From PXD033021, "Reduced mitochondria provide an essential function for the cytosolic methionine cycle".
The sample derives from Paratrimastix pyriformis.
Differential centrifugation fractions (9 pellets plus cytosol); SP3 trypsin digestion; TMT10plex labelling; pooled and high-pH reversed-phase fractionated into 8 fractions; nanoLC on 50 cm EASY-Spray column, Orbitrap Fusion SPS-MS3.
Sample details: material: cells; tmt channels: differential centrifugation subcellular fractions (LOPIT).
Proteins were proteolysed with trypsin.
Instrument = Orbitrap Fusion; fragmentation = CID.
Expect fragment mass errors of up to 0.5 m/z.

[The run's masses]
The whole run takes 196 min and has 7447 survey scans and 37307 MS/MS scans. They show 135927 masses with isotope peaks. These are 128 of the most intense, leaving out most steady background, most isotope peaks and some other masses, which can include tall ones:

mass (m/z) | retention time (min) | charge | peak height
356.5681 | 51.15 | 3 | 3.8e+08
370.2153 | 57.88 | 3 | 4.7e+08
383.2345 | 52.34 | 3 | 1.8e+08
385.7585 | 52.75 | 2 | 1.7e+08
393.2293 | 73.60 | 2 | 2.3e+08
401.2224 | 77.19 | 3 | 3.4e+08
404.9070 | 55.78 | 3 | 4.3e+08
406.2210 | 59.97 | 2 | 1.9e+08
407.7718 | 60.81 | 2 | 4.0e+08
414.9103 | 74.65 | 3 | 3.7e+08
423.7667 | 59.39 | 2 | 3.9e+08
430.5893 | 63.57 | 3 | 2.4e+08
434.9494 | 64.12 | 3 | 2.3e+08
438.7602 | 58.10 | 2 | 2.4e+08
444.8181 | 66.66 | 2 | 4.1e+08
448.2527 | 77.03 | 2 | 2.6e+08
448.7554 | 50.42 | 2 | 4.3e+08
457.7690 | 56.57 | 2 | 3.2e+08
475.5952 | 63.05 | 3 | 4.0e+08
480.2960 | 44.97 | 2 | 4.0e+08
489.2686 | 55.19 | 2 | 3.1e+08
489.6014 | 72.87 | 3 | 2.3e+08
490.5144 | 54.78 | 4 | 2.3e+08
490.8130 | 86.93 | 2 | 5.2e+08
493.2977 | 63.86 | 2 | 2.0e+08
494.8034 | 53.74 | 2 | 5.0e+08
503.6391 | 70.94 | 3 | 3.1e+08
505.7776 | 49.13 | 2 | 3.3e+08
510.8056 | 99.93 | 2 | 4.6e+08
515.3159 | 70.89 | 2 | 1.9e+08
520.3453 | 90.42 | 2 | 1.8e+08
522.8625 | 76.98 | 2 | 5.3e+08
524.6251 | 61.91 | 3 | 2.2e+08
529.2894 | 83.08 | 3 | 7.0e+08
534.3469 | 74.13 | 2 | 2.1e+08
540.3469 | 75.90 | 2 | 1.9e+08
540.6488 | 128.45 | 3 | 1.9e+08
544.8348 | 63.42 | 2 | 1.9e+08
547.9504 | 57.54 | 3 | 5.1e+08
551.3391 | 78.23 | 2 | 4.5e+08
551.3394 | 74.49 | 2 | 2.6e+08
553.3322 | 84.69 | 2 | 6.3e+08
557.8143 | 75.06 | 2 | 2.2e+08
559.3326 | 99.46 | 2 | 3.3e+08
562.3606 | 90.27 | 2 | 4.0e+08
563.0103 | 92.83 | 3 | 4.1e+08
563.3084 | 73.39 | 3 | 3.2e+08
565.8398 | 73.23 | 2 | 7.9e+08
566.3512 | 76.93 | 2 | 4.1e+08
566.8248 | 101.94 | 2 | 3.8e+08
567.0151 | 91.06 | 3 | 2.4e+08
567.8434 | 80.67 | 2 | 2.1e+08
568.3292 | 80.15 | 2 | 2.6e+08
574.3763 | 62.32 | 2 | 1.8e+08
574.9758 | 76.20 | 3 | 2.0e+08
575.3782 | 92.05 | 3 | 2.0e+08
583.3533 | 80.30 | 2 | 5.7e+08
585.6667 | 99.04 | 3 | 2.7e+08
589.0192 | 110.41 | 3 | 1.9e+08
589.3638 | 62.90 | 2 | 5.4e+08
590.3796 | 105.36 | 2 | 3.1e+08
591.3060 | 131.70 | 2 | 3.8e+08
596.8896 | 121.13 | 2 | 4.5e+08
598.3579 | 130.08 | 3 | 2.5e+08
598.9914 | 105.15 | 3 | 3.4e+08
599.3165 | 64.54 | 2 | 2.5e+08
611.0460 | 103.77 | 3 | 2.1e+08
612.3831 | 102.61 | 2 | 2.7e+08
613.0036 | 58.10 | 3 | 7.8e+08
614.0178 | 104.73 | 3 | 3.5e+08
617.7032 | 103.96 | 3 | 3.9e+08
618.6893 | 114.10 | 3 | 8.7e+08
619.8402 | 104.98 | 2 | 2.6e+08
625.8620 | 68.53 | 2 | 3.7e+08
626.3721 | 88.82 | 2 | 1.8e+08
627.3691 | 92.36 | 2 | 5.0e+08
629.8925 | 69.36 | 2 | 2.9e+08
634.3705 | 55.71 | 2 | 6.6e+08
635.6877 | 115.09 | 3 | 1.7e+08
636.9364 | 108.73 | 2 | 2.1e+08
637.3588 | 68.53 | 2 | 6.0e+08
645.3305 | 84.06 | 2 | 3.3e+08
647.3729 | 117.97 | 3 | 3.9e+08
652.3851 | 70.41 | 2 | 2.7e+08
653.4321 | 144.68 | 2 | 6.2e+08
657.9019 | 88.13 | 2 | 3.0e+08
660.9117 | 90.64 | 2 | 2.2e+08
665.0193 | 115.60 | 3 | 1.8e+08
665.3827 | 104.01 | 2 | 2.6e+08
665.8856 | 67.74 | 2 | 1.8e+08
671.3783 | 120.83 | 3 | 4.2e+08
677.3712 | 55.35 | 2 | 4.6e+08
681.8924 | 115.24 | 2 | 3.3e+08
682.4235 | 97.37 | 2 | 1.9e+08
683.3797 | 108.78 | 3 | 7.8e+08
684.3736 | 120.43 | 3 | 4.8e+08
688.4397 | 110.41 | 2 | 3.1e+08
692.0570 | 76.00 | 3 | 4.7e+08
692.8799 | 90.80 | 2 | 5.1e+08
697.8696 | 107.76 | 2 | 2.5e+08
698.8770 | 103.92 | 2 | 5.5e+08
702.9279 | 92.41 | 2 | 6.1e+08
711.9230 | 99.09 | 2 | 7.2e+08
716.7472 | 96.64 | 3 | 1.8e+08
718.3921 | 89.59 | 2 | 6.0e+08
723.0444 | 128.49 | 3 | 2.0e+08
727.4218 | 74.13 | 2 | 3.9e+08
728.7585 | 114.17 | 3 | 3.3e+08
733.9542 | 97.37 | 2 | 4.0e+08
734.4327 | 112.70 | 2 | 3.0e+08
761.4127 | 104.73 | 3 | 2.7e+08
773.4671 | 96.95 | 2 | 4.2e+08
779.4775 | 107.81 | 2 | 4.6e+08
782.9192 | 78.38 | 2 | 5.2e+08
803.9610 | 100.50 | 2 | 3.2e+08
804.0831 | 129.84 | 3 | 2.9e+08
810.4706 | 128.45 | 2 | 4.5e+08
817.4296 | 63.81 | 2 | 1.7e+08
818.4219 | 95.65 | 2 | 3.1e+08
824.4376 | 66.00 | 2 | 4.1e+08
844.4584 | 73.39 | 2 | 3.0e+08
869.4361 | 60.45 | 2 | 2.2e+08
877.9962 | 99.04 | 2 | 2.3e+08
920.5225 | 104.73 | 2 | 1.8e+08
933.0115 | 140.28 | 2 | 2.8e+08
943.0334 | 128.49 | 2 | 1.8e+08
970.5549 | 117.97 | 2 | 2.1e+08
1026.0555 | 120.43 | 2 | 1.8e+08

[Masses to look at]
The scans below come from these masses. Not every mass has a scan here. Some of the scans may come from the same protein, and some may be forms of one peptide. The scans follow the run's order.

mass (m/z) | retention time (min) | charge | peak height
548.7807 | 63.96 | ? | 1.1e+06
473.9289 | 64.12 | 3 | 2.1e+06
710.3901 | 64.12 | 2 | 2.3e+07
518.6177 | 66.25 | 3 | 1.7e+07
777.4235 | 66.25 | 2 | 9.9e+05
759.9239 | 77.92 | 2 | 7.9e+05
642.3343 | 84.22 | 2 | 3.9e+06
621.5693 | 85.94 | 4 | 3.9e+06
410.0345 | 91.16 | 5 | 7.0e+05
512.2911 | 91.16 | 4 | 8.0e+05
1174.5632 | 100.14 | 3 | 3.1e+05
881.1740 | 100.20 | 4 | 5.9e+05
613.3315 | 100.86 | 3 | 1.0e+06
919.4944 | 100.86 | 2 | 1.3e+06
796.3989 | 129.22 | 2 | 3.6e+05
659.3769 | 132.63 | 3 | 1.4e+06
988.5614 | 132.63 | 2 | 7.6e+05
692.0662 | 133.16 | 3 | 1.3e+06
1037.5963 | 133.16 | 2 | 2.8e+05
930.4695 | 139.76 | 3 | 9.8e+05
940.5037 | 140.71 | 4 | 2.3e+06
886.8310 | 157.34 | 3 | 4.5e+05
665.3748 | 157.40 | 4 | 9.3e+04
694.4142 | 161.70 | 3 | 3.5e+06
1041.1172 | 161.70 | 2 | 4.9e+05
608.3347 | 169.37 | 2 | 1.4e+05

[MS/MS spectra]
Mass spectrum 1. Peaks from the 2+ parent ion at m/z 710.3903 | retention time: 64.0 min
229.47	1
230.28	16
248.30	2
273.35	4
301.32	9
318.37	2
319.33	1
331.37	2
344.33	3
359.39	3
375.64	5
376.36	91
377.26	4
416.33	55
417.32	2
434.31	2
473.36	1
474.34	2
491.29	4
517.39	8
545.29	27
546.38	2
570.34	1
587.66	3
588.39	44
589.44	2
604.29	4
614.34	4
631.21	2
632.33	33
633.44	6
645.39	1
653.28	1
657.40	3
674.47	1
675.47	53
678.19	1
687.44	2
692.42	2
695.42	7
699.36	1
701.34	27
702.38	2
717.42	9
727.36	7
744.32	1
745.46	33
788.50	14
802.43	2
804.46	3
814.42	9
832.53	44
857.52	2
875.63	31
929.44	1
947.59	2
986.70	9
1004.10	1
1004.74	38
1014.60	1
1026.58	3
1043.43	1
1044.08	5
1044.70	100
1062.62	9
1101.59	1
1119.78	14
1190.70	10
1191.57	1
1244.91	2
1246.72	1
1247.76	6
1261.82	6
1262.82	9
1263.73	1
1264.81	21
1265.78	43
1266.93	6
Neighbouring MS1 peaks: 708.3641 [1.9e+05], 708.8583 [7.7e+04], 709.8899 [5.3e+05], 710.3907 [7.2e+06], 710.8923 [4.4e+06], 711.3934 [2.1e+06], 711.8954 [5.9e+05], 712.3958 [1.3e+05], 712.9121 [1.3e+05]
Peaks accounted for: y1 at 376.36; y2 at 491.29; y3 at 588.39; y4 at 675.47; y5 at 788.50; y6 at 875.63; y7 at 1004.74; y8 at 1119.78; b1 at 301.32; b2 at 416.33; b3 at 545.29; b4 at 632.33; b5 at 745.46; b6 at 832.53; b8 at 1044.70; y1-NH3 at 359.39; y4-H2O at 657.40; y7-H2O at 986.70; b4-H2O at 614.34; b5-H2O at 727.36; b6-H2O at 814.42; b8-H2O at 1026.58; a1 at 273.35; a3 at 517.39; a5 at 717.42; a6 at 804.46; precursor-H2O^2 at 701.34; y1 M+1 at 377.26; b2 M+1 at 417.32; b3 M+1 at 546.38; y3 M+1 at 589.44; b4 M+1 at 633.44
Ranking:
1. [+229.1629]-ADESISPDK[+229.1629] [99%]
From: 40S ribosomal protein S3 (PAPYR_4798, A0ABQ8ULE9)

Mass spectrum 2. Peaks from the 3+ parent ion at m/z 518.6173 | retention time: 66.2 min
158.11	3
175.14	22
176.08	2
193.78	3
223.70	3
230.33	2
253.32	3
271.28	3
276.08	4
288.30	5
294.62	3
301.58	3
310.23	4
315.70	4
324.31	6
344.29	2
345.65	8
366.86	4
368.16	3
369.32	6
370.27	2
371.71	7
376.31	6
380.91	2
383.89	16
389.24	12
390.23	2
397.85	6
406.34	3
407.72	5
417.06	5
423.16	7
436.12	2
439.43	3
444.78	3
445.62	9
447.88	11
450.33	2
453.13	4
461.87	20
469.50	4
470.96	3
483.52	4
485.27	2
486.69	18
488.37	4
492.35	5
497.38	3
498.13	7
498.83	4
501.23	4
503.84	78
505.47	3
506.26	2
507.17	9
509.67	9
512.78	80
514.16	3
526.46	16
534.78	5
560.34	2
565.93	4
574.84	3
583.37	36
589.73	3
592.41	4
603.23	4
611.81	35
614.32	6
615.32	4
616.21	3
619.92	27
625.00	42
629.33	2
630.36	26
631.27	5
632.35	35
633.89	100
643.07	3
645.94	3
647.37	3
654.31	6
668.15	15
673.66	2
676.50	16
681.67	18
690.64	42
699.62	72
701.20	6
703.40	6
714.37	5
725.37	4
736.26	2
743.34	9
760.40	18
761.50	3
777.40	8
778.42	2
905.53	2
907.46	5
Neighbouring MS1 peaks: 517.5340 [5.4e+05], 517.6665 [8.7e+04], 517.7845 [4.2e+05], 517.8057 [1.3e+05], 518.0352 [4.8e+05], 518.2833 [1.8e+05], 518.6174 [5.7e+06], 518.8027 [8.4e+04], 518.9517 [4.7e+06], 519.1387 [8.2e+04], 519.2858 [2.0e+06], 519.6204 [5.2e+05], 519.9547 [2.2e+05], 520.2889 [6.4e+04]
Peaks accounted for: y1 at 175.14; y2 at 288.30; y3 at 389.24; y5 at 632.35; y6 at 760.40; y7 at 907.46; b3 at 647.37; b5^2 at 461.87; b6^2 at 526.46; b7^2 at 583.37; b8^2 at 633.89; b9^2 at 690.64; y6-NH3 at 743.34; b3-NH3 at 630.36; b4-NH3 at 777.40; b8-H2O^2 at 625.00; b9-H2O^2 at 681.67; precursor-H2O^3 at 512.78; y3 M+1 at 390.23; b3-NH3 M+1 at 631.27; y6 M+1 at 761.50; b4-NH3 M+1 at 778.42
Ranking:
1. [+229.1629]-RFNFQENTIR [99%]
From: 40S ribosomal protein S3 (PAPYR_4798, A0ABQ8ULE9)

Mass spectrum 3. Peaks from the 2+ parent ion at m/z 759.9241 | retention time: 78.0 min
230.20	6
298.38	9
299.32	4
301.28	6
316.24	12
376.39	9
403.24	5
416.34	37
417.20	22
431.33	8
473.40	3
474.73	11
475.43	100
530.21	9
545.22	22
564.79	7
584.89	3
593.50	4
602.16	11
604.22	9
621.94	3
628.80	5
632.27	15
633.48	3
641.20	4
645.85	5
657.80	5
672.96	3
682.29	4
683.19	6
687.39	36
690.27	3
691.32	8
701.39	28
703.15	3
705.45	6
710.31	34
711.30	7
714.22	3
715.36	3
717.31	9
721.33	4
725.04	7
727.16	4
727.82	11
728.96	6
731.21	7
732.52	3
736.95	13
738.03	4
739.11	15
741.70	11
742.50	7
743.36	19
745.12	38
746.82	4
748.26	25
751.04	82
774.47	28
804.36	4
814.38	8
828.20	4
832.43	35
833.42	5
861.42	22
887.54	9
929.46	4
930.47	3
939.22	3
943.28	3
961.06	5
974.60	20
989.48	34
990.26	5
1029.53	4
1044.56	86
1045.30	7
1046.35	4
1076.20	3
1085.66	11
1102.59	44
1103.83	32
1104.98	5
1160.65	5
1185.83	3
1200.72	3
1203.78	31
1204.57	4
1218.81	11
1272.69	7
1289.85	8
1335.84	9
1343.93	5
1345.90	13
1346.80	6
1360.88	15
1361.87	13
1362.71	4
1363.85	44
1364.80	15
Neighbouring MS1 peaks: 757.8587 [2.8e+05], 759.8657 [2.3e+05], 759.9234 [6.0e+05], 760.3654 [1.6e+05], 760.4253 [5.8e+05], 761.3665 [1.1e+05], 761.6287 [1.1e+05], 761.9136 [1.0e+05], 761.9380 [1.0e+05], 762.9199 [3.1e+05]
Relative to scan 1, this peptide measures about 99.07 Da heavier. The peaks in common include scan 1's b1, b2, b3, b4, b6 and b8. Moved by the same mass: scan 1's y1 to 475.43 (y2 here), y3 to 687.39 (y4 here), y4 to 774.47 (y5 here), y5 to 887.54 (y6 here), y6 to 974.60 (y7 here).
Peaks accounted for: y2 at 475.43; y4 at 687.39; y5 at 774.47; y6 at 887.54; y7 at 974.60; y9 at 1218.81; b1 at 301.28; b2 at 416.34; b3 at 545.22; b4 at 632.27; b6 at 832.43; b7 at 929.46; b8 at 1044.56; b9^2 at 701.39; y8-H2O at 1085.66; y9-H2O at 1200.72; b6-H2O at 814.38; a4 at 604.22; precursor-H2O^2 at 751.04; b6 M+1 at 833.42; b7 M+1 at 930.47
Ranking:
1. [+229.1629]-ADESISPDK[+229.1629]V [99%]
From: 40S ribosomal protein S3 (PAPYR_4798, A0ABQ8ULE9)

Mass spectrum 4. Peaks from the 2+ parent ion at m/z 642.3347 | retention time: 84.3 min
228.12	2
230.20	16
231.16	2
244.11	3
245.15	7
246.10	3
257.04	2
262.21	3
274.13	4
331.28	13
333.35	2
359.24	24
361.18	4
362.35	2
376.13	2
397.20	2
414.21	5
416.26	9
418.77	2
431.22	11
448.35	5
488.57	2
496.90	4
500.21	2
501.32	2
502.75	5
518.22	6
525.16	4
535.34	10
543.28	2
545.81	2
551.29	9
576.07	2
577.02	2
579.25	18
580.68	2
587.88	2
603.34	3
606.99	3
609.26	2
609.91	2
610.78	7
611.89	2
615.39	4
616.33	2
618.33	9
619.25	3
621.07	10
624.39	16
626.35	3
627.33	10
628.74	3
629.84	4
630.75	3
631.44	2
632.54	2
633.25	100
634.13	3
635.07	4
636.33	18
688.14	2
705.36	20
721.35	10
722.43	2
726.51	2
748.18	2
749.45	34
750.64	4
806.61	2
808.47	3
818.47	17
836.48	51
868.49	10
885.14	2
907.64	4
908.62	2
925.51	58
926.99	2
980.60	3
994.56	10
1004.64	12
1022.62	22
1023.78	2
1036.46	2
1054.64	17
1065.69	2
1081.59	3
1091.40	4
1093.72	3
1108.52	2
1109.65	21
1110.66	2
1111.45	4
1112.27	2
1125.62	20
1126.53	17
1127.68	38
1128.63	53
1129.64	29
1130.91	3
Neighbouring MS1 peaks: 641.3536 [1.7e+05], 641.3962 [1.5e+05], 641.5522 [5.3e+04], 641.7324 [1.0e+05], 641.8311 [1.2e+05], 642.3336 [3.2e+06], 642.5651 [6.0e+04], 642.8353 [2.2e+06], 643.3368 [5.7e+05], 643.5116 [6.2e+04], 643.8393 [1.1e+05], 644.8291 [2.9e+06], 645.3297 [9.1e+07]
Peaks accounted for: y2 at 262.21; y3 at 448.35; y4 at 535.34; y6 at 705.36; y7 at 868.49; y8 at 925.51; b1 at 359.24; b2 at 416.26; b3 at 579.25; b4 at 636.33; b5 at 749.45; b6 at 836.48; b7 at 1022.62; b8 at 1109.65; y2-NH3 at 245.15; y3-NH3 at 431.22; b4-H2O at 618.33; b6-H2O at 818.47; b7-H2O at 1004.64; a1 at 331.28; a3 at 551.29; a6 at 808.47; a7 at 994.56; a8 at 1081.59; precursor-H2O^2 at 633.25; b4-H2O M+1 at 619.25; b5 M+1 at 750.64; b7 M+1 at 1023.78; b8 M+1 at 1110.66
Ranking:
1. [+229.1629]-EGYGLSWSR [99%]
From: Histone-binding protein RBBP4 (PAPYR_5072, A0ABQ8UKR5)

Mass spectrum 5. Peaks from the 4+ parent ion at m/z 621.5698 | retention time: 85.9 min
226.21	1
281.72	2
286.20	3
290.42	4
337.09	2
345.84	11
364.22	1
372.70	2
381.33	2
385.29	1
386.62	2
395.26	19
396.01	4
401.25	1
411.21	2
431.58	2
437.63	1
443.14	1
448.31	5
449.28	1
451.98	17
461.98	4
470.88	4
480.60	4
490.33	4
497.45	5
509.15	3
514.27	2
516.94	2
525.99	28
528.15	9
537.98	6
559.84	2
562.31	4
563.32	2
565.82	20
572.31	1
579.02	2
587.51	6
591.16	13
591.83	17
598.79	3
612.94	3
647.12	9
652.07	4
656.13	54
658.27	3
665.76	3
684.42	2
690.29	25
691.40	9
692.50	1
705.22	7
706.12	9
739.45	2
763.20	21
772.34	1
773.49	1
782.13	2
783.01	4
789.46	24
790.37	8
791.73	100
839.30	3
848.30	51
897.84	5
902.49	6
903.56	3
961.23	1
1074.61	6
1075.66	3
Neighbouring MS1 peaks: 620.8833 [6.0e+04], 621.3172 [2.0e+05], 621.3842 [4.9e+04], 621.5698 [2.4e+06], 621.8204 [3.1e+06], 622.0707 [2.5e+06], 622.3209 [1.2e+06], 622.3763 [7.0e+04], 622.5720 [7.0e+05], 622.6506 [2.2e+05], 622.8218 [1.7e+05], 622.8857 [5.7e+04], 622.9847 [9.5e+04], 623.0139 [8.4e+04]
Peaks accounted for: y3 at 490.33; y7^2 at 461.98; y8^2 at 497.45; y9^2 at 525.99; y10^2 at 591.16; y11^2 at 656.13; y13^2 at 763.20; y14^2 at 791.73; y14^3 at 528.15; y15^2 at 848.30; y15^3 at 565.82; b2 at 448.31; b3 at 562.31; b4 at 690.29; b4^2 at 345.84; b5 at 789.46; b6 at 902.49; b6^2 at 451.98; b8 at 1074.61; b10^2 at 652.07; b2 M+1 at 449.28; b4 M+1 at 691.40; b5 M+1 at 790.37; b6 M+1 at 903.56; b8 M+1 at 1075.66
Ranking:
1. [+229.1629]-SMNQVLGDVEMGATHGHGGK[+229.1629] [99%]
From: P protein (PAPYR_6543, A0ABQ8UK75)

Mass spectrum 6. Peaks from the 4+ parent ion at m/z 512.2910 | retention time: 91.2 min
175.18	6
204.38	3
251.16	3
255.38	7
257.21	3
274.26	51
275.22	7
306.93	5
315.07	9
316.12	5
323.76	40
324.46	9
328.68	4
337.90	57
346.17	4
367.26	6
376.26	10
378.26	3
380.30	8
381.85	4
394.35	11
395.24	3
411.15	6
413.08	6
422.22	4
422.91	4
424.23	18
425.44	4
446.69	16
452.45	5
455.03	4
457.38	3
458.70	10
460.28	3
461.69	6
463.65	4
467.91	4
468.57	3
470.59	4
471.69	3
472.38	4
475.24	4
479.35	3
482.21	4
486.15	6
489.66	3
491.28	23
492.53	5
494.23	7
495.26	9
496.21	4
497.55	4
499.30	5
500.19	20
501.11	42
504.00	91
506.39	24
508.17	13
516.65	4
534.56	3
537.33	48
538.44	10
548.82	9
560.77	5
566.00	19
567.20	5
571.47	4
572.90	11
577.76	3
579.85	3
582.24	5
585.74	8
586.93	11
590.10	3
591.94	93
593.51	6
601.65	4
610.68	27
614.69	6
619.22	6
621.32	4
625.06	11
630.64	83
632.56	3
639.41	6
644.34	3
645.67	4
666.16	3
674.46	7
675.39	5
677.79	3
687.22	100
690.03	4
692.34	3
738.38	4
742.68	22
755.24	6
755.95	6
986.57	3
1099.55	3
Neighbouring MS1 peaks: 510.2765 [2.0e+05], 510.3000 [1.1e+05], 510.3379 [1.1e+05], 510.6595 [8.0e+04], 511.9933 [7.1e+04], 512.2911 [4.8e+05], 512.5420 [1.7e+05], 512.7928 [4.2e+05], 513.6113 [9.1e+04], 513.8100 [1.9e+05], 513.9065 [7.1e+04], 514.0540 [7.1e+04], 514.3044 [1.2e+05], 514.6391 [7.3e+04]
Peaks accounted for: y1 at 175.18; y2 at 274.26; y4 at 500.19; y9^2 at 566.00; y10^2 at 630.64; y11^2 at 687.22; y12^3 at 504.00; b1 at 367.26; b2 at 424.23; b3 at 537.33; b4 at 674.46; b4^2 at 337.90; b5^2 at 394.35; b8^2 at 572.90; b12^3 at 548.82; b13^3 at 591.94; b14^3 at 625.06; b6^2 or y11^3 at 458.70; b3 M+1 at 538.44
Ranking:
1. [+229.1629]-HGIHLEDLFVRPEVR [98%]
From: L-amino acid N-acyltransferase YncA (PAPYR_802, A0ABQ8UUH9)

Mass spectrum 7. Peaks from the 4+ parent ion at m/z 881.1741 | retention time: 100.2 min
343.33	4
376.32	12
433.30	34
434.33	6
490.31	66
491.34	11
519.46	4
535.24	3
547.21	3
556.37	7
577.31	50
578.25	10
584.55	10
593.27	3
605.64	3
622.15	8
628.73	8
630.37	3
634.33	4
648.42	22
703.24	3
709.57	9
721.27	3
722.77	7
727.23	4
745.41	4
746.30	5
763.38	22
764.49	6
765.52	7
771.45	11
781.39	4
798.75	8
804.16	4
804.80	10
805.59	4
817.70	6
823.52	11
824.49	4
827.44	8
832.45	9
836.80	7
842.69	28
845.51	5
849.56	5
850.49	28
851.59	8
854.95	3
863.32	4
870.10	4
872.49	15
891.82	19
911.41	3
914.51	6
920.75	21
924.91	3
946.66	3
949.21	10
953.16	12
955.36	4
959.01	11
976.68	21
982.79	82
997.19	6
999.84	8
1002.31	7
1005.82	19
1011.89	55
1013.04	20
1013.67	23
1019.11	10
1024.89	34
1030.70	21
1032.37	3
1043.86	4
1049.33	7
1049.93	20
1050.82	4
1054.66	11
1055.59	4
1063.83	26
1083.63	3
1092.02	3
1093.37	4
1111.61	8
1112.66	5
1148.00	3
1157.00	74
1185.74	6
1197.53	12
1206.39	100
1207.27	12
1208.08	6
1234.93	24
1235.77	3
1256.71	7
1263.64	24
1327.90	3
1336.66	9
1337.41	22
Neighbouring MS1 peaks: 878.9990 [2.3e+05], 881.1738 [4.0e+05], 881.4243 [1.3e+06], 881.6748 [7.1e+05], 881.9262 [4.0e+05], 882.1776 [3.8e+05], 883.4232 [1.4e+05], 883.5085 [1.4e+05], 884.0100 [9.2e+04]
Peaks accounted for: y1 at 376.32; y2 at 433.30; y3 at 490.31; y4 at 577.31; y5 at 648.42; y6 at 763.38; y7 at 850.49; y10 at 1111.61; b1 at 343.33; b10 at 1256.71; b13^2 at 827.44; b15^2 at 949.21; b17^2 at 1063.83; b18^2 at 1092.02; b19^2 at 1157.00; b20^2 at 1206.39; b21^2 at 1234.93; b23^2 at 1336.66; y5-H2O at 630.37; y6-H2O at 745.41; y7-H2O at 832.45; y9 or b17-H2O^2 at 1054.66; b20-NH3^2 or b20-H2O^2 at 1197.53; y2 M+1 at 434.33; y3 M+1 at 491.34; y4 M+1 at 578.25; y6 M+1 at 764.49; y7 M+1 at 851.59; y10 M+1 at 1112.66
Ranking:
1. [+229.1629]-IPGDDVETEAPHYNEQTGEVGGFSDASGGK[+229.1629] [99%]
From: Histone-binding protein RBBP4 (PAPYR_5072, A0ABQ8UKR5)

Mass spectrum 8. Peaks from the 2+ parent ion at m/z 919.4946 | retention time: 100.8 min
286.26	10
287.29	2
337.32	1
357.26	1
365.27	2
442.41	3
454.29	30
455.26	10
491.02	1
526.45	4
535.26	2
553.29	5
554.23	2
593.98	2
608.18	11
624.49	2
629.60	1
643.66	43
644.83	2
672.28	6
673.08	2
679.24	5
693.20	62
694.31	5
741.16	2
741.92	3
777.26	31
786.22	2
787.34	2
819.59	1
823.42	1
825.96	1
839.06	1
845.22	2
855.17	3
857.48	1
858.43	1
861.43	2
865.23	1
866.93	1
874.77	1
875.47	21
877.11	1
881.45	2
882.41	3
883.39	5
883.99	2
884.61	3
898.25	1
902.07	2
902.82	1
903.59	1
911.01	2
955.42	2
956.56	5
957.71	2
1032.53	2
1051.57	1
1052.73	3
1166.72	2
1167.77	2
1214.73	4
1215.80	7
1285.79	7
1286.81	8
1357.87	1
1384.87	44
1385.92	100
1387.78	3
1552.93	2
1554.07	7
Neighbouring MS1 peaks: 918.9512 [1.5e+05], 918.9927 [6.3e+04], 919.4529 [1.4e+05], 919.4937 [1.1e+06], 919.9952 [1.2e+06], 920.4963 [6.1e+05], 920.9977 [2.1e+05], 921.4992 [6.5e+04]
Peaks accounted for: y3 at 286.26; y5 at 454.29; y6 at 553.29; b4 at 672.28; b6 at 883.39; b9 at 1214.73; b9^2 at 608.18; b10 at 1285.79; b10^2 at 643.66; b11 at 1384.87; b11^2 at 693.20; b13^2 at 777.26; y11-NH3 at 1052.73; y13-NH3 at 1286.81; y5 M+1 at 455.26; y6 M+1 at 554.23; b4 M+1 at 673.08
Ranking:
1. [+229.1629]-FASHPNPAYAVPAPVA [99%]
From: 40S ribosomal protein S3 (PAPYR_4798, A0ABQ8ULE9)

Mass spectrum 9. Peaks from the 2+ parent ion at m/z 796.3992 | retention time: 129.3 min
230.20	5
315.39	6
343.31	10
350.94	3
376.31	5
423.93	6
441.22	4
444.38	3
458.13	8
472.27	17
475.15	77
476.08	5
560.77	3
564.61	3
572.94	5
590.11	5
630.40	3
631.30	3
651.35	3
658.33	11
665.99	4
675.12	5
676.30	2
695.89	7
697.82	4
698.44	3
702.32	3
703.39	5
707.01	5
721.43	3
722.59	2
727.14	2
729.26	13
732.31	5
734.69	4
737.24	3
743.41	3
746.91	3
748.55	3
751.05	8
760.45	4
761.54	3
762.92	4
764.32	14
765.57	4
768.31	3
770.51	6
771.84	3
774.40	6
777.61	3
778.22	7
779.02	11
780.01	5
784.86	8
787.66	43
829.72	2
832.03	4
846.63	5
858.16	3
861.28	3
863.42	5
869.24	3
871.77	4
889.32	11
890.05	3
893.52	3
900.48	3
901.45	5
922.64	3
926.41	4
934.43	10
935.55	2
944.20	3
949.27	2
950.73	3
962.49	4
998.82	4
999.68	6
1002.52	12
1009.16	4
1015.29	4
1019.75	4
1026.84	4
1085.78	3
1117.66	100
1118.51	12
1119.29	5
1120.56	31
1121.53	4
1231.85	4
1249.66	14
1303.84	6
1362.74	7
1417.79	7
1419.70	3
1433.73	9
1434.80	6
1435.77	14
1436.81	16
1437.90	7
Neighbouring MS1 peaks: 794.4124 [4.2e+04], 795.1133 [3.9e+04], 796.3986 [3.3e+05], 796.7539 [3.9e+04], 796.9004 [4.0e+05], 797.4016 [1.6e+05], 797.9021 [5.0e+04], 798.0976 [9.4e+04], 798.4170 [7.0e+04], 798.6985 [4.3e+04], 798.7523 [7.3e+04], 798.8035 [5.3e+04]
Peaks accounted for: y3 at 475.15; y5 at 703.39; y6 at 863.42; y7 at 934.43; y8 at 1120.56; y9 at 1249.66; b1 at 343.31; b2 at 472.27; b3 at 658.33; b4 at 729.26; b5 at 889.32; b6 at 1002.52; b7 at 1117.66; b9 at 1417.79; y3-NH3 at 458.13; a1 at 315.39; a2 at 444.38; a3 at 630.40; precursor-H2O^2 at 787.66; y3 M+1 at 476.08; y7 M+1 at 935.55; b7 M+1 at 1118.51; y8 M+1 at 1121.53
Ranking:
1. [+229.1629]-LEWAC[+57.0215]LDWNR [99%]
From: L-amino acid N-acyltransferase YncA (PAPYR_802, A0ABQ8UUH9)

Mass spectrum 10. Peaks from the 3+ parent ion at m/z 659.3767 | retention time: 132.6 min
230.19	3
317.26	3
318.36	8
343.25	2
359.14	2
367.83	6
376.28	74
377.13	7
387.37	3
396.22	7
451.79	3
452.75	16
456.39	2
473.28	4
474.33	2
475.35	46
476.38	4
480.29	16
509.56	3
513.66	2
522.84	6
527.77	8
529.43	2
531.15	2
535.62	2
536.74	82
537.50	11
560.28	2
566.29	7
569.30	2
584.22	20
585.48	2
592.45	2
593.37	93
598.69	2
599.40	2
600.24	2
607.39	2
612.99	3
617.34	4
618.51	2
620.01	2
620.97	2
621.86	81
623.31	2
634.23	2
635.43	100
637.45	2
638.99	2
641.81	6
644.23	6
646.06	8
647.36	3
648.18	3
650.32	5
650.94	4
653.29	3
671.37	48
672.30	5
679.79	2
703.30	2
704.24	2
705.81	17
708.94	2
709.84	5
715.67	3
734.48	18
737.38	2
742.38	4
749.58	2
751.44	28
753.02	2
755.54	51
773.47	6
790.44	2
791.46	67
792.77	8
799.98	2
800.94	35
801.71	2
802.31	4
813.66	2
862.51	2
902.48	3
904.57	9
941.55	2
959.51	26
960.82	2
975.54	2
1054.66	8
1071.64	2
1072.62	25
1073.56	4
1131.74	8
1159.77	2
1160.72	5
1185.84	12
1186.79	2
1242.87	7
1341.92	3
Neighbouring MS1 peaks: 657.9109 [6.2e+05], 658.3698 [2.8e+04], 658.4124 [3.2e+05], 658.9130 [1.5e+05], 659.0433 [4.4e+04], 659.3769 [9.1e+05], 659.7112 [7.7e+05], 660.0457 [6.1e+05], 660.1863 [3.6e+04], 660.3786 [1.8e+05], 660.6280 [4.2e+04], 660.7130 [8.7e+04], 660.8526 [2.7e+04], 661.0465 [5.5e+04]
Peaks accounted for: y1 at 376.28; y2 at 475.35; y3 at 635.43; y4 at 734.48; y5 at 791.46; y6 at 904.57; y6^2 at 452.75; y7^2 at 509.56; b1 at 317.26; b6 at 902.48; b7 at 959.51; b7^2 at 480.29; b8 at 1072.62; b8^2 at 536.74; b9 at 1185.84; b9^2 at 593.37; b10^2 at 621.86; b11^2 at 671.37; b12^2 at 751.44; b13^2 at 800.94; y3-H2O at 617.34; b8-H2O at 1054.66; b9-H2O^2 at 584.22; y1 M+1 at 377.13; y2 M+1 at 476.38; y3-H2O M+1 at 618.51; b8 M+1 at 1073.56; b9 M+1 at 1186.79
Ranking:
1. [+229.1629]-SVDLEQ[+0.9840]GILGVC[+57.0215]VK[+229.1629] [99%]
From: 40S ribosomal protein S3 (PAPYR_4798, A0ABQ8ULE9)

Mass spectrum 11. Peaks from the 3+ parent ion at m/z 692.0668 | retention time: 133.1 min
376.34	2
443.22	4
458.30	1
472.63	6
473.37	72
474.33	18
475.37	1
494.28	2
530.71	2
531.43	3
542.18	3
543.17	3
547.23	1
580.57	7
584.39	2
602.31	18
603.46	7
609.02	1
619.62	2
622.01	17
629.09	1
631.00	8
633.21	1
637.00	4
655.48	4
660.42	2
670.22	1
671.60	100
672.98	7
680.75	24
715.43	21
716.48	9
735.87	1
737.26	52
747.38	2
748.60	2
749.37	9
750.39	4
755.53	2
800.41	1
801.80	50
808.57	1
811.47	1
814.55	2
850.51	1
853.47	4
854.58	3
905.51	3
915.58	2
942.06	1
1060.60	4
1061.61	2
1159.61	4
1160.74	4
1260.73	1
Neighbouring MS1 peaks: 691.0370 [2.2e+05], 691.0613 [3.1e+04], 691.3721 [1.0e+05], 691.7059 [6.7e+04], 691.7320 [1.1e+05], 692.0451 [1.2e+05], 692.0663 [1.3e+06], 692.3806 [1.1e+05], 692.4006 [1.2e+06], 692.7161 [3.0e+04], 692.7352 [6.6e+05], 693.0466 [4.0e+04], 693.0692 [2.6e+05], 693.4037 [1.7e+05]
Peaks accounted for: y1 at 376.34; y2 at 473.37; y3 at 602.31; y4 at 715.43; y5 at 814.55; b4 at 749.37; b7 at 1060.60; b7^2 at 530.71; b8 at 1159.61; b9^2 at 631.00; b10^2 at 680.75; b11^2 at 737.26; b12^2 at 801.80; b9-H2O^2 at 622.01; b10-H2O^2 at 671.60; y2 M+1 at 474.33; y3 M+1 at 603.46; y4 M+1 at 716.48; b4 M+1 at 750.39; b7 M+1 at 1061.61
Ranking:
1. [+229.1629]-DYLQPDVVTVLEPK[+229.1629] [99%]
From: 40S ribosomal protein S3 (PAPYR_4798, A0ABQ8ULE9)

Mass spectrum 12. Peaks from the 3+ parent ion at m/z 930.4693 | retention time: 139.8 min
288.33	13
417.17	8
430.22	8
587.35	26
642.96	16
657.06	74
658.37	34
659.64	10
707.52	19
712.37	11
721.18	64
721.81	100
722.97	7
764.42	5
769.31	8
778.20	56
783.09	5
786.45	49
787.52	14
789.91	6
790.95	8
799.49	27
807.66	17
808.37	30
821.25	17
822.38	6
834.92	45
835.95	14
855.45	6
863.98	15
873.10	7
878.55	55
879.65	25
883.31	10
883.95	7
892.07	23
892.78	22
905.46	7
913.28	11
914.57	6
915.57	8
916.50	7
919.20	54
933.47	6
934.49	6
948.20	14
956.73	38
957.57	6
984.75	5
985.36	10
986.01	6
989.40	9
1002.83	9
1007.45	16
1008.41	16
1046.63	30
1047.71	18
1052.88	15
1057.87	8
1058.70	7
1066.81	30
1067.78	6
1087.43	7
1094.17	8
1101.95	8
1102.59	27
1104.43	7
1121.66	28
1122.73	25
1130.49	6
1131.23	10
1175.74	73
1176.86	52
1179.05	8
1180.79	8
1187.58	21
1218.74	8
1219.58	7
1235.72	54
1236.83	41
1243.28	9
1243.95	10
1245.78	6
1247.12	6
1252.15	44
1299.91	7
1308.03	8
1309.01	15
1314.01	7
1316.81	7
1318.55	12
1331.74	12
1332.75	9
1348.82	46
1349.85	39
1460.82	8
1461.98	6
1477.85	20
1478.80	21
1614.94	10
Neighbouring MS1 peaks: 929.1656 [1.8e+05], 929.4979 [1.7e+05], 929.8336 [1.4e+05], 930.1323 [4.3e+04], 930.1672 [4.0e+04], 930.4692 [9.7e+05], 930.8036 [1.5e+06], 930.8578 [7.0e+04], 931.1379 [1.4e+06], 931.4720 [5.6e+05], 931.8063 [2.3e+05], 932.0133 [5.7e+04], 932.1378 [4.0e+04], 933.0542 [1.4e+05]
Peaks accounted for: y2 at 288.33; y3 at 417.17; y5 at 587.35; y6 at 658.37; y8 at 878.55; y9 at 1007.45; y10 at 1121.66; y11 at 1235.72; y12 at 1348.82; y13 at 1477.85; y14 at 1614.94; y14^2 at 808.37; y17^2 at 1002.83; y20^2 at 1180.79; b2 at 430.22; b5 at 786.45; b6 at 933.47; b7 at 1046.63; b8 at 1175.74; b9^2 at 657.06; b10^2 at 721.81; b11^2 at 778.20; b12^2 at 834.92; b13^2 at 892.07; b14^2 at 956.73; b15^2 at 985.36; b16^2 at 1066.81; b17^2 at 1101.95; b18^2 at 1130.49; y12-NH3 at 1331.74; y13-NH3 at 1460.82; b6-H2O at 915.57; b5 M+1 at 787.52; y8 M+1 at 879.65; b7 M+1 at 1047.71; y10 M+1 at 1122.73; b8 M+1 at 1176.86; y11 M+1 at 1236.83; y12-NH3 M+1 at 1332.75; y12 M+1 at 1349.85; y13-NH3 M+1 at 1461.98; y13 M+1 at 1478.80
Ranking:
1. [+229.1629]-AELNEFLEHELNNEGYAGLELR [99%]
From: 40S ribosomal protein S3 (PAPYR_4798, A0ABQ8ULE9)

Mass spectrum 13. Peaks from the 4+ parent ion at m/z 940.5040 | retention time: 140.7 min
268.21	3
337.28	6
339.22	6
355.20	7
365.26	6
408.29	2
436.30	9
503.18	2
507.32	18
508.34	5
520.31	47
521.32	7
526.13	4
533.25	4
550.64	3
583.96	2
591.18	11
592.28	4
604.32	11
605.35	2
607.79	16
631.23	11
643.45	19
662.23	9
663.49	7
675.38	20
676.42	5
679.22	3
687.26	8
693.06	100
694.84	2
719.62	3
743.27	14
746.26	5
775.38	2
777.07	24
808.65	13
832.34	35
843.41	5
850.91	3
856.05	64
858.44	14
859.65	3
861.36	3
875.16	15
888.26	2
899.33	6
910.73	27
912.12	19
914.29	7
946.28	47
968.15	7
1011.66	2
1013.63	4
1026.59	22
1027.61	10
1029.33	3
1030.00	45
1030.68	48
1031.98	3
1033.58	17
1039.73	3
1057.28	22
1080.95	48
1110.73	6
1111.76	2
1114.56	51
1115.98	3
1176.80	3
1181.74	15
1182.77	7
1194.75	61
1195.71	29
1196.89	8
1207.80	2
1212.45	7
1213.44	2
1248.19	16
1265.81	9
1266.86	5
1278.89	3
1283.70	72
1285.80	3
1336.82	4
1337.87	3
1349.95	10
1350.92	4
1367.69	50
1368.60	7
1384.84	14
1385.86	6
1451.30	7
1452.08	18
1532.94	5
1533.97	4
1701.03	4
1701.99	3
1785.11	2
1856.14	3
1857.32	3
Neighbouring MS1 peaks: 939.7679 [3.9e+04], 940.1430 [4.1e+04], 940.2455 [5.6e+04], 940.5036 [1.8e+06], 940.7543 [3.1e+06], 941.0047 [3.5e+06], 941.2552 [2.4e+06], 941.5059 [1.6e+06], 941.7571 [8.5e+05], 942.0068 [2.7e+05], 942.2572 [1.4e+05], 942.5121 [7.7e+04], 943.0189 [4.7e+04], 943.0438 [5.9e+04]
Against scan 8, the neutral mass is about 1921.01 Da heavier. Shared peaks include scan 8's b9^2, b10, b10^2, b11, b11^2 and b13^2.
Peaks accounted for: y4 at 520.31; y5 at 591.18; y6 at 662.23; y8 at 858.44; y10 at 1026.59; y12 at 1194.75; y13 at 1265.81; y14 at 1336.82; y16 at 1532.94; y18 at 1701.03; b9^2 at 607.79; b10 at 1285.80; b10^2 at 643.45; b11 at 1384.84; b11^2 at 693.06; b13^2 at 777.07; b15^2 at 875.16; b16^2 at 910.73; b17^2 at 946.28; b19^2 at 1030.00; b21^2 at 1114.56; b23^2 at 1212.45; b27^2 at 1367.69; b29^2 at 1451.30; b8-H2O at 1033.58; a3 at 507.32; y4 M+1 at 521.32; y5 M+1 at 592.28; y10 M+1 at 1027.61; y12 M+1 at 1195.71; y13 M+1 at 1266.86; y14 M+1 at 1337.87; b11 M+1 at 1385.86; y16 M+1 at 1533.97; y18 M+1 at 1701.99
Ranking:
1. [+229.1629]-FASHPNPAYAVPAPVAAPAPAPVAAPAPAPVAAPQQ[+0.9840]F [50%]
2. [+229.1629]-FASHPNPAYAVPAPVAAPAPAPVAAPAPAPVAAPQ[+0.9840]QF [45%]
The fragments leave the site open.
From: 40S ribosomal protein S3 (PAPYR_4798, A0ABQ8ULE9)

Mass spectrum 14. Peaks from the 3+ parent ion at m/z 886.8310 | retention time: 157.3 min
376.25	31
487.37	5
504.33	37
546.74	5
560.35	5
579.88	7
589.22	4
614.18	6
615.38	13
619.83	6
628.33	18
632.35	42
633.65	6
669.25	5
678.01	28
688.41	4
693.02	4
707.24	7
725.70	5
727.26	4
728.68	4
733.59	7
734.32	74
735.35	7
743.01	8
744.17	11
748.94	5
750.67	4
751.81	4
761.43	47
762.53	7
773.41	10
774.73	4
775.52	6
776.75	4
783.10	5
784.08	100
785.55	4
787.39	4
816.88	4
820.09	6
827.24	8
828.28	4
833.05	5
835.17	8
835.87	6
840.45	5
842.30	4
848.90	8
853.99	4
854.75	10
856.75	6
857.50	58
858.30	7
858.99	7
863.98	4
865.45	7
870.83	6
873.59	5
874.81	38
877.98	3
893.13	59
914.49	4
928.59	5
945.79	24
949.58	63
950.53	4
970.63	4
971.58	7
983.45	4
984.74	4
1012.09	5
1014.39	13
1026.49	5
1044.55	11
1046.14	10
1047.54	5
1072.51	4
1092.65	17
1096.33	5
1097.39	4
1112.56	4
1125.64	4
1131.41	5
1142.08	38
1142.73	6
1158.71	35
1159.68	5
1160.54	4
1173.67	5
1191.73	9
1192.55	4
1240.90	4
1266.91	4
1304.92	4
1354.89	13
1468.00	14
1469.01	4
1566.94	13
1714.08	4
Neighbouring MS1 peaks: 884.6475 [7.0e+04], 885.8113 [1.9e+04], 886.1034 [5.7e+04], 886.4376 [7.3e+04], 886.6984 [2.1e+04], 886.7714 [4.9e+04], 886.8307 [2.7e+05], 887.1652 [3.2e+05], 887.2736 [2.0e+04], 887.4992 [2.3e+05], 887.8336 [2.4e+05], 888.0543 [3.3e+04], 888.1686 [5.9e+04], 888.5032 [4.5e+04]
Peaks accounted for: y1 at 376.25; y2 at 504.33; y3 at 632.35; y4 at 761.43; y5 at 874.81; y6 at 945.79; y7 at 1092.65; y8 at 1191.73; y9 at 1304.92; b5 at 773.41; b8 at 1044.55; b10^2 at 628.33; b11 at 1354.89; b11^2 at 678.01; b12 at 1468.00; b12^2 at 734.32; b13 at 1566.94; b13^2 at 784.08; b14 at 1714.08; b14^2 at 857.50; b15^2 at 893.13; b16^2 at 949.58; b17^2 at 1014.39; b19^2 at 1142.08; y3-NH3 at 615.38; y6-NH3 at 928.59; y8-H2O at 1173.67; y19^2 or b9 at 1158.71; y4 M+1 at 762.53; y8 M+1 at 1192.55; b12 M+1 at 1469.01
Ranking:
1. [+229.1629]-LAEDDLSANPVIVFAIEQQK[+229.1629] [99%]
From: P protein (PAPYR_6543, A0ABQ8UK75)

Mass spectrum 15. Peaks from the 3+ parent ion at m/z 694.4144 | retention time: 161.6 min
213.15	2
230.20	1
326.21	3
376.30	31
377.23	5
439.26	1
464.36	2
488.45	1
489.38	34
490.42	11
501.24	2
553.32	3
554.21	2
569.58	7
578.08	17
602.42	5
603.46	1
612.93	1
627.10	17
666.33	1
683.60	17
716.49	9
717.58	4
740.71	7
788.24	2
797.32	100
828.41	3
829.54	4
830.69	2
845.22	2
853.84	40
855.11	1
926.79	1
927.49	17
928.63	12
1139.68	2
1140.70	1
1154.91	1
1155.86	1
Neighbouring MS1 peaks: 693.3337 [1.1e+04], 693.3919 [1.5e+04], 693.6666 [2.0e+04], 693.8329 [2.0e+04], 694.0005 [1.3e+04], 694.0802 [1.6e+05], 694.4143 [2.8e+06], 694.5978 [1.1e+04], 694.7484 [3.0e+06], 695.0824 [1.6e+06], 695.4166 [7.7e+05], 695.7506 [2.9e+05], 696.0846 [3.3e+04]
Peaks accounted for: y1 at 376.30; y2 at 489.38; y3 at 602.42; y4 at 716.49; y5 at 829.54; y8^2 at 578.08; b6 at 828.41; b7 at 927.49; b7^2 at 464.36; b10^2 at 627.10; b11^2 at 683.60; b12^2 at 740.71; b13^2 at 797.32; b14^2 at 853.84; y1 M+1 at 377.23; y2 M+1 at 490.42; y3 M+1 at 603.46; y4 M+1 at 717.58; y5 M+1 at 830.69; b7 M+1 at 928.63
Ranking:
1. [+229.1629]-VATPDDVPDLLNLIK[+229.1629] [99%]
From: L-amino acid N-acyltransferase YncA (PAPYR_802, A0ABQ8UUH9)

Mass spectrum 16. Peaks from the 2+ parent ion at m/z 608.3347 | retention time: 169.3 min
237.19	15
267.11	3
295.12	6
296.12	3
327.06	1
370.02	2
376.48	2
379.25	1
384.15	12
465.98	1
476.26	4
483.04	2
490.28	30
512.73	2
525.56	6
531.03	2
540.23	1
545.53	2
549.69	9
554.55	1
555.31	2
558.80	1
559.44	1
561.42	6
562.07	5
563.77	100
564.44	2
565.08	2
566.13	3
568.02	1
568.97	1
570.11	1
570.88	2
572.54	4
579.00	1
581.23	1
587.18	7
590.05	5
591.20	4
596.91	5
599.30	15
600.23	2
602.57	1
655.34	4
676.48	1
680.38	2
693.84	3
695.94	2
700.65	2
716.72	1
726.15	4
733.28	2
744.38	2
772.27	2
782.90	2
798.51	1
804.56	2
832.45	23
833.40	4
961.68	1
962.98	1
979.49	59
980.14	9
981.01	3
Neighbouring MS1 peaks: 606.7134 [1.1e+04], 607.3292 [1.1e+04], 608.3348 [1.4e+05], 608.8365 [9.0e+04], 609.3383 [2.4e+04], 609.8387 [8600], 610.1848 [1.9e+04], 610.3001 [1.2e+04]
Peaks accounted for: y2 at 237.19; y3 at 384.15; y6 at 655.34; b2 at 490.28; b3 at 561.42; b5 at 733.28; b6 at 832.45; b7 at 979.49; precursor-H2O^2 at 599.30; b6 M+1 at 833.40
Ranking:
1. [+229.1629]-FIADGVFFA [99%]
From: 40S ribosomal protein S3 (PAPYR_4798, A0ABQ8ULE9)

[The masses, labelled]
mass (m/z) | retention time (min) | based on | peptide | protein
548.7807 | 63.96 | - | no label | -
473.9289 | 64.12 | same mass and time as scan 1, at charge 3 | [+229.1629]-ADESISPDK[+229.1629] | 40S ribosomal protein S3 (A0ABQ8ULE9)
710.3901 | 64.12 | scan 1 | [+229.1629]-ADESISPDK[+229.1629] | 40S ribosomal protein S3 (A0ABQ8ULE9)
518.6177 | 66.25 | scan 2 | [+229.1629]-RFNFQENTIR | 40S ribosomal protein S3 (A0ABQ8ULE9)
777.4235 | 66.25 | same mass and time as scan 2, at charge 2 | [+229.1629]-RFNFQENTIR | 40S ribosomal protein S3 (A0ABQ8ULE9)
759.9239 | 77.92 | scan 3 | [+229.1629]-ADESISPDK[+229.1629]V | 40S ribosomal protein S3 (A0ABQ8ULE9)
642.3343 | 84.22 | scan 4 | [+229.1629]-EGYGLSWSR | Histone-binding protein RBBP4 (A0ABQ8UKR5)
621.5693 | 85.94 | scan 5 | [+229.1629]-SMNQVLGDVEMGATHGHGGK[+229.1629] | P protein (A0ABQ8UK75)
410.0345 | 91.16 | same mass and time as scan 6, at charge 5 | [+229.1629]-HGIHLEDLFVRPEVR | L-amino acid N-acyltransferase YncA (A0ABQ8UUH9)
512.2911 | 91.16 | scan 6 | [+229.1629]-HGIHLEDLFVRPEVR | L-amino acid N-acyltransferase YncA (A0ABQ8UUH9)
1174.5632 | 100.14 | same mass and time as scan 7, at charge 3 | [+229.1629]-IPGDDVETEAPHYNEQTGEVGGFSDASGGK[+229.1629] | Histone-binding protein RBBP4 (A0ABQ8UKR5)
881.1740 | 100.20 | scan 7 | [+229.1629]-IPGDDVETEAPHYNEQTGEVGGFSDASGGK[+229.1629] | Histone-binding protein RBBP4 (A0ABQ8UKR5)
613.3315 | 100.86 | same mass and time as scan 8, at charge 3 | [+229.1629]-FASHPNPAYAVPAPVA | 40S ribosomal protein S3 (A0ABQ8ULE9)
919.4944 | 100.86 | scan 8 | [+229.1629]-FASHPNPAYAVPAPVA | 40S ribosomal protein S3 (A0ABQ8ULE9)
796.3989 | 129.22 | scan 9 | [+229.1629]-LEWAC[+57.0215]LDWNR | L-amino acid N-acyltransferase YncA (A0ABQ8UUH9)
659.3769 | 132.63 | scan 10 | [+229.1629]-SVDLEQ[+0.9840]GILGVC[+57.0215]VK[+229.1629] | 40S ribosomal protein S3 (A0ABQ8ULE9)
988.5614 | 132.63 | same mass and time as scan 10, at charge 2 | [+229.1629]-SVDLEQ[+0.9840]GILGVC[+57.0215]VK[+229.1629] | 40S ribosomal protein S3 (A0ABQ8ULE9)
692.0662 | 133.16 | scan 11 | [+229.1629]-DYLQPDVVTVLEPK[+229.1629] | 40S ribosomal protein S3 (A0ABQ8ULE9)
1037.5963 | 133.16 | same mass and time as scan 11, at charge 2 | [+229.1629]-DYLQPDVVTVLEPK[+229.1629] | 40S ribosomal protein S3 (A0ABQ8ULE9)
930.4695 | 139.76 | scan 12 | [+229.1629]-AELNEFLEHELNNEGYAGLELR | 40S ribosomal protein S3 (A0ABQ8ULE9)
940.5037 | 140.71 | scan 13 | [+229.1629]-FASHPNPAYAVPAPVAAPAPAPVAAPAPAPVAAPQQ[+0.9840]F (site uncertain) | 40S ribosomal protein S3 (A0ABQ8ULE9)
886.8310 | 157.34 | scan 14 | [+229.1629]-LAEDDLSANPVIVFAIEQQK[+229.1629] | P protein (A0ABQ8UK75)
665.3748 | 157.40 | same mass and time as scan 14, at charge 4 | [+229.1629]-LAEDDLSANPVIVFAIEQQK[+229.1629] | P protein (A0ABQ8UK75)
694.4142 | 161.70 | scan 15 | [+229.1629]-VATPDDVPDLLNLIK[+229.1629] | L-amino acid N-acyltransferase YncA (A0ABQ8UUH9)
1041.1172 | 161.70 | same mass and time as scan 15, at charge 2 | [+229.1629]-VATPDDVPDLLNLIK[+229.1629] | L-amino acid N-acyltransferase YncA (A0ABQ8UUH9)
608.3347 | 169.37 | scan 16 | [+229.1629]-FIADGVFFA | 40S ribosomal protein S3 (A0ABQ8ULE9)

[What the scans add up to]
- Scans 1, 2, 3, 8, 10, 11, 12, 13 and 16: 9 peptides of 40S ribosomal protein S3 (PAPYR_4798, A0ABQ8ULE9). These scans cover residues 13-42, 78-87, 176-189, 203-226 and 228-264 of its 264 residues.
- Scans 4 and 7: 2 peptides of Histone-binding protein RBBP4 (PAPYR_5072, A0ABQ8UKR5). These scans cover residues 449-478 and 543-551 of its 676 residues.
- Scans 5 and 14: 2 peptides of P protein (PAPYR_6543, A0ABQ8UK75). These scans cover residues 62-81 and 370-389 of its 681 residues.
- Scans 6, 9 and 15: 3 peptides of L-amino acid N-acyltransferase YncA (PAPYR_802, A0ABQ8UUH9). These scans cover residues 26-40, 103-117 and 141-150 of its 192 residues.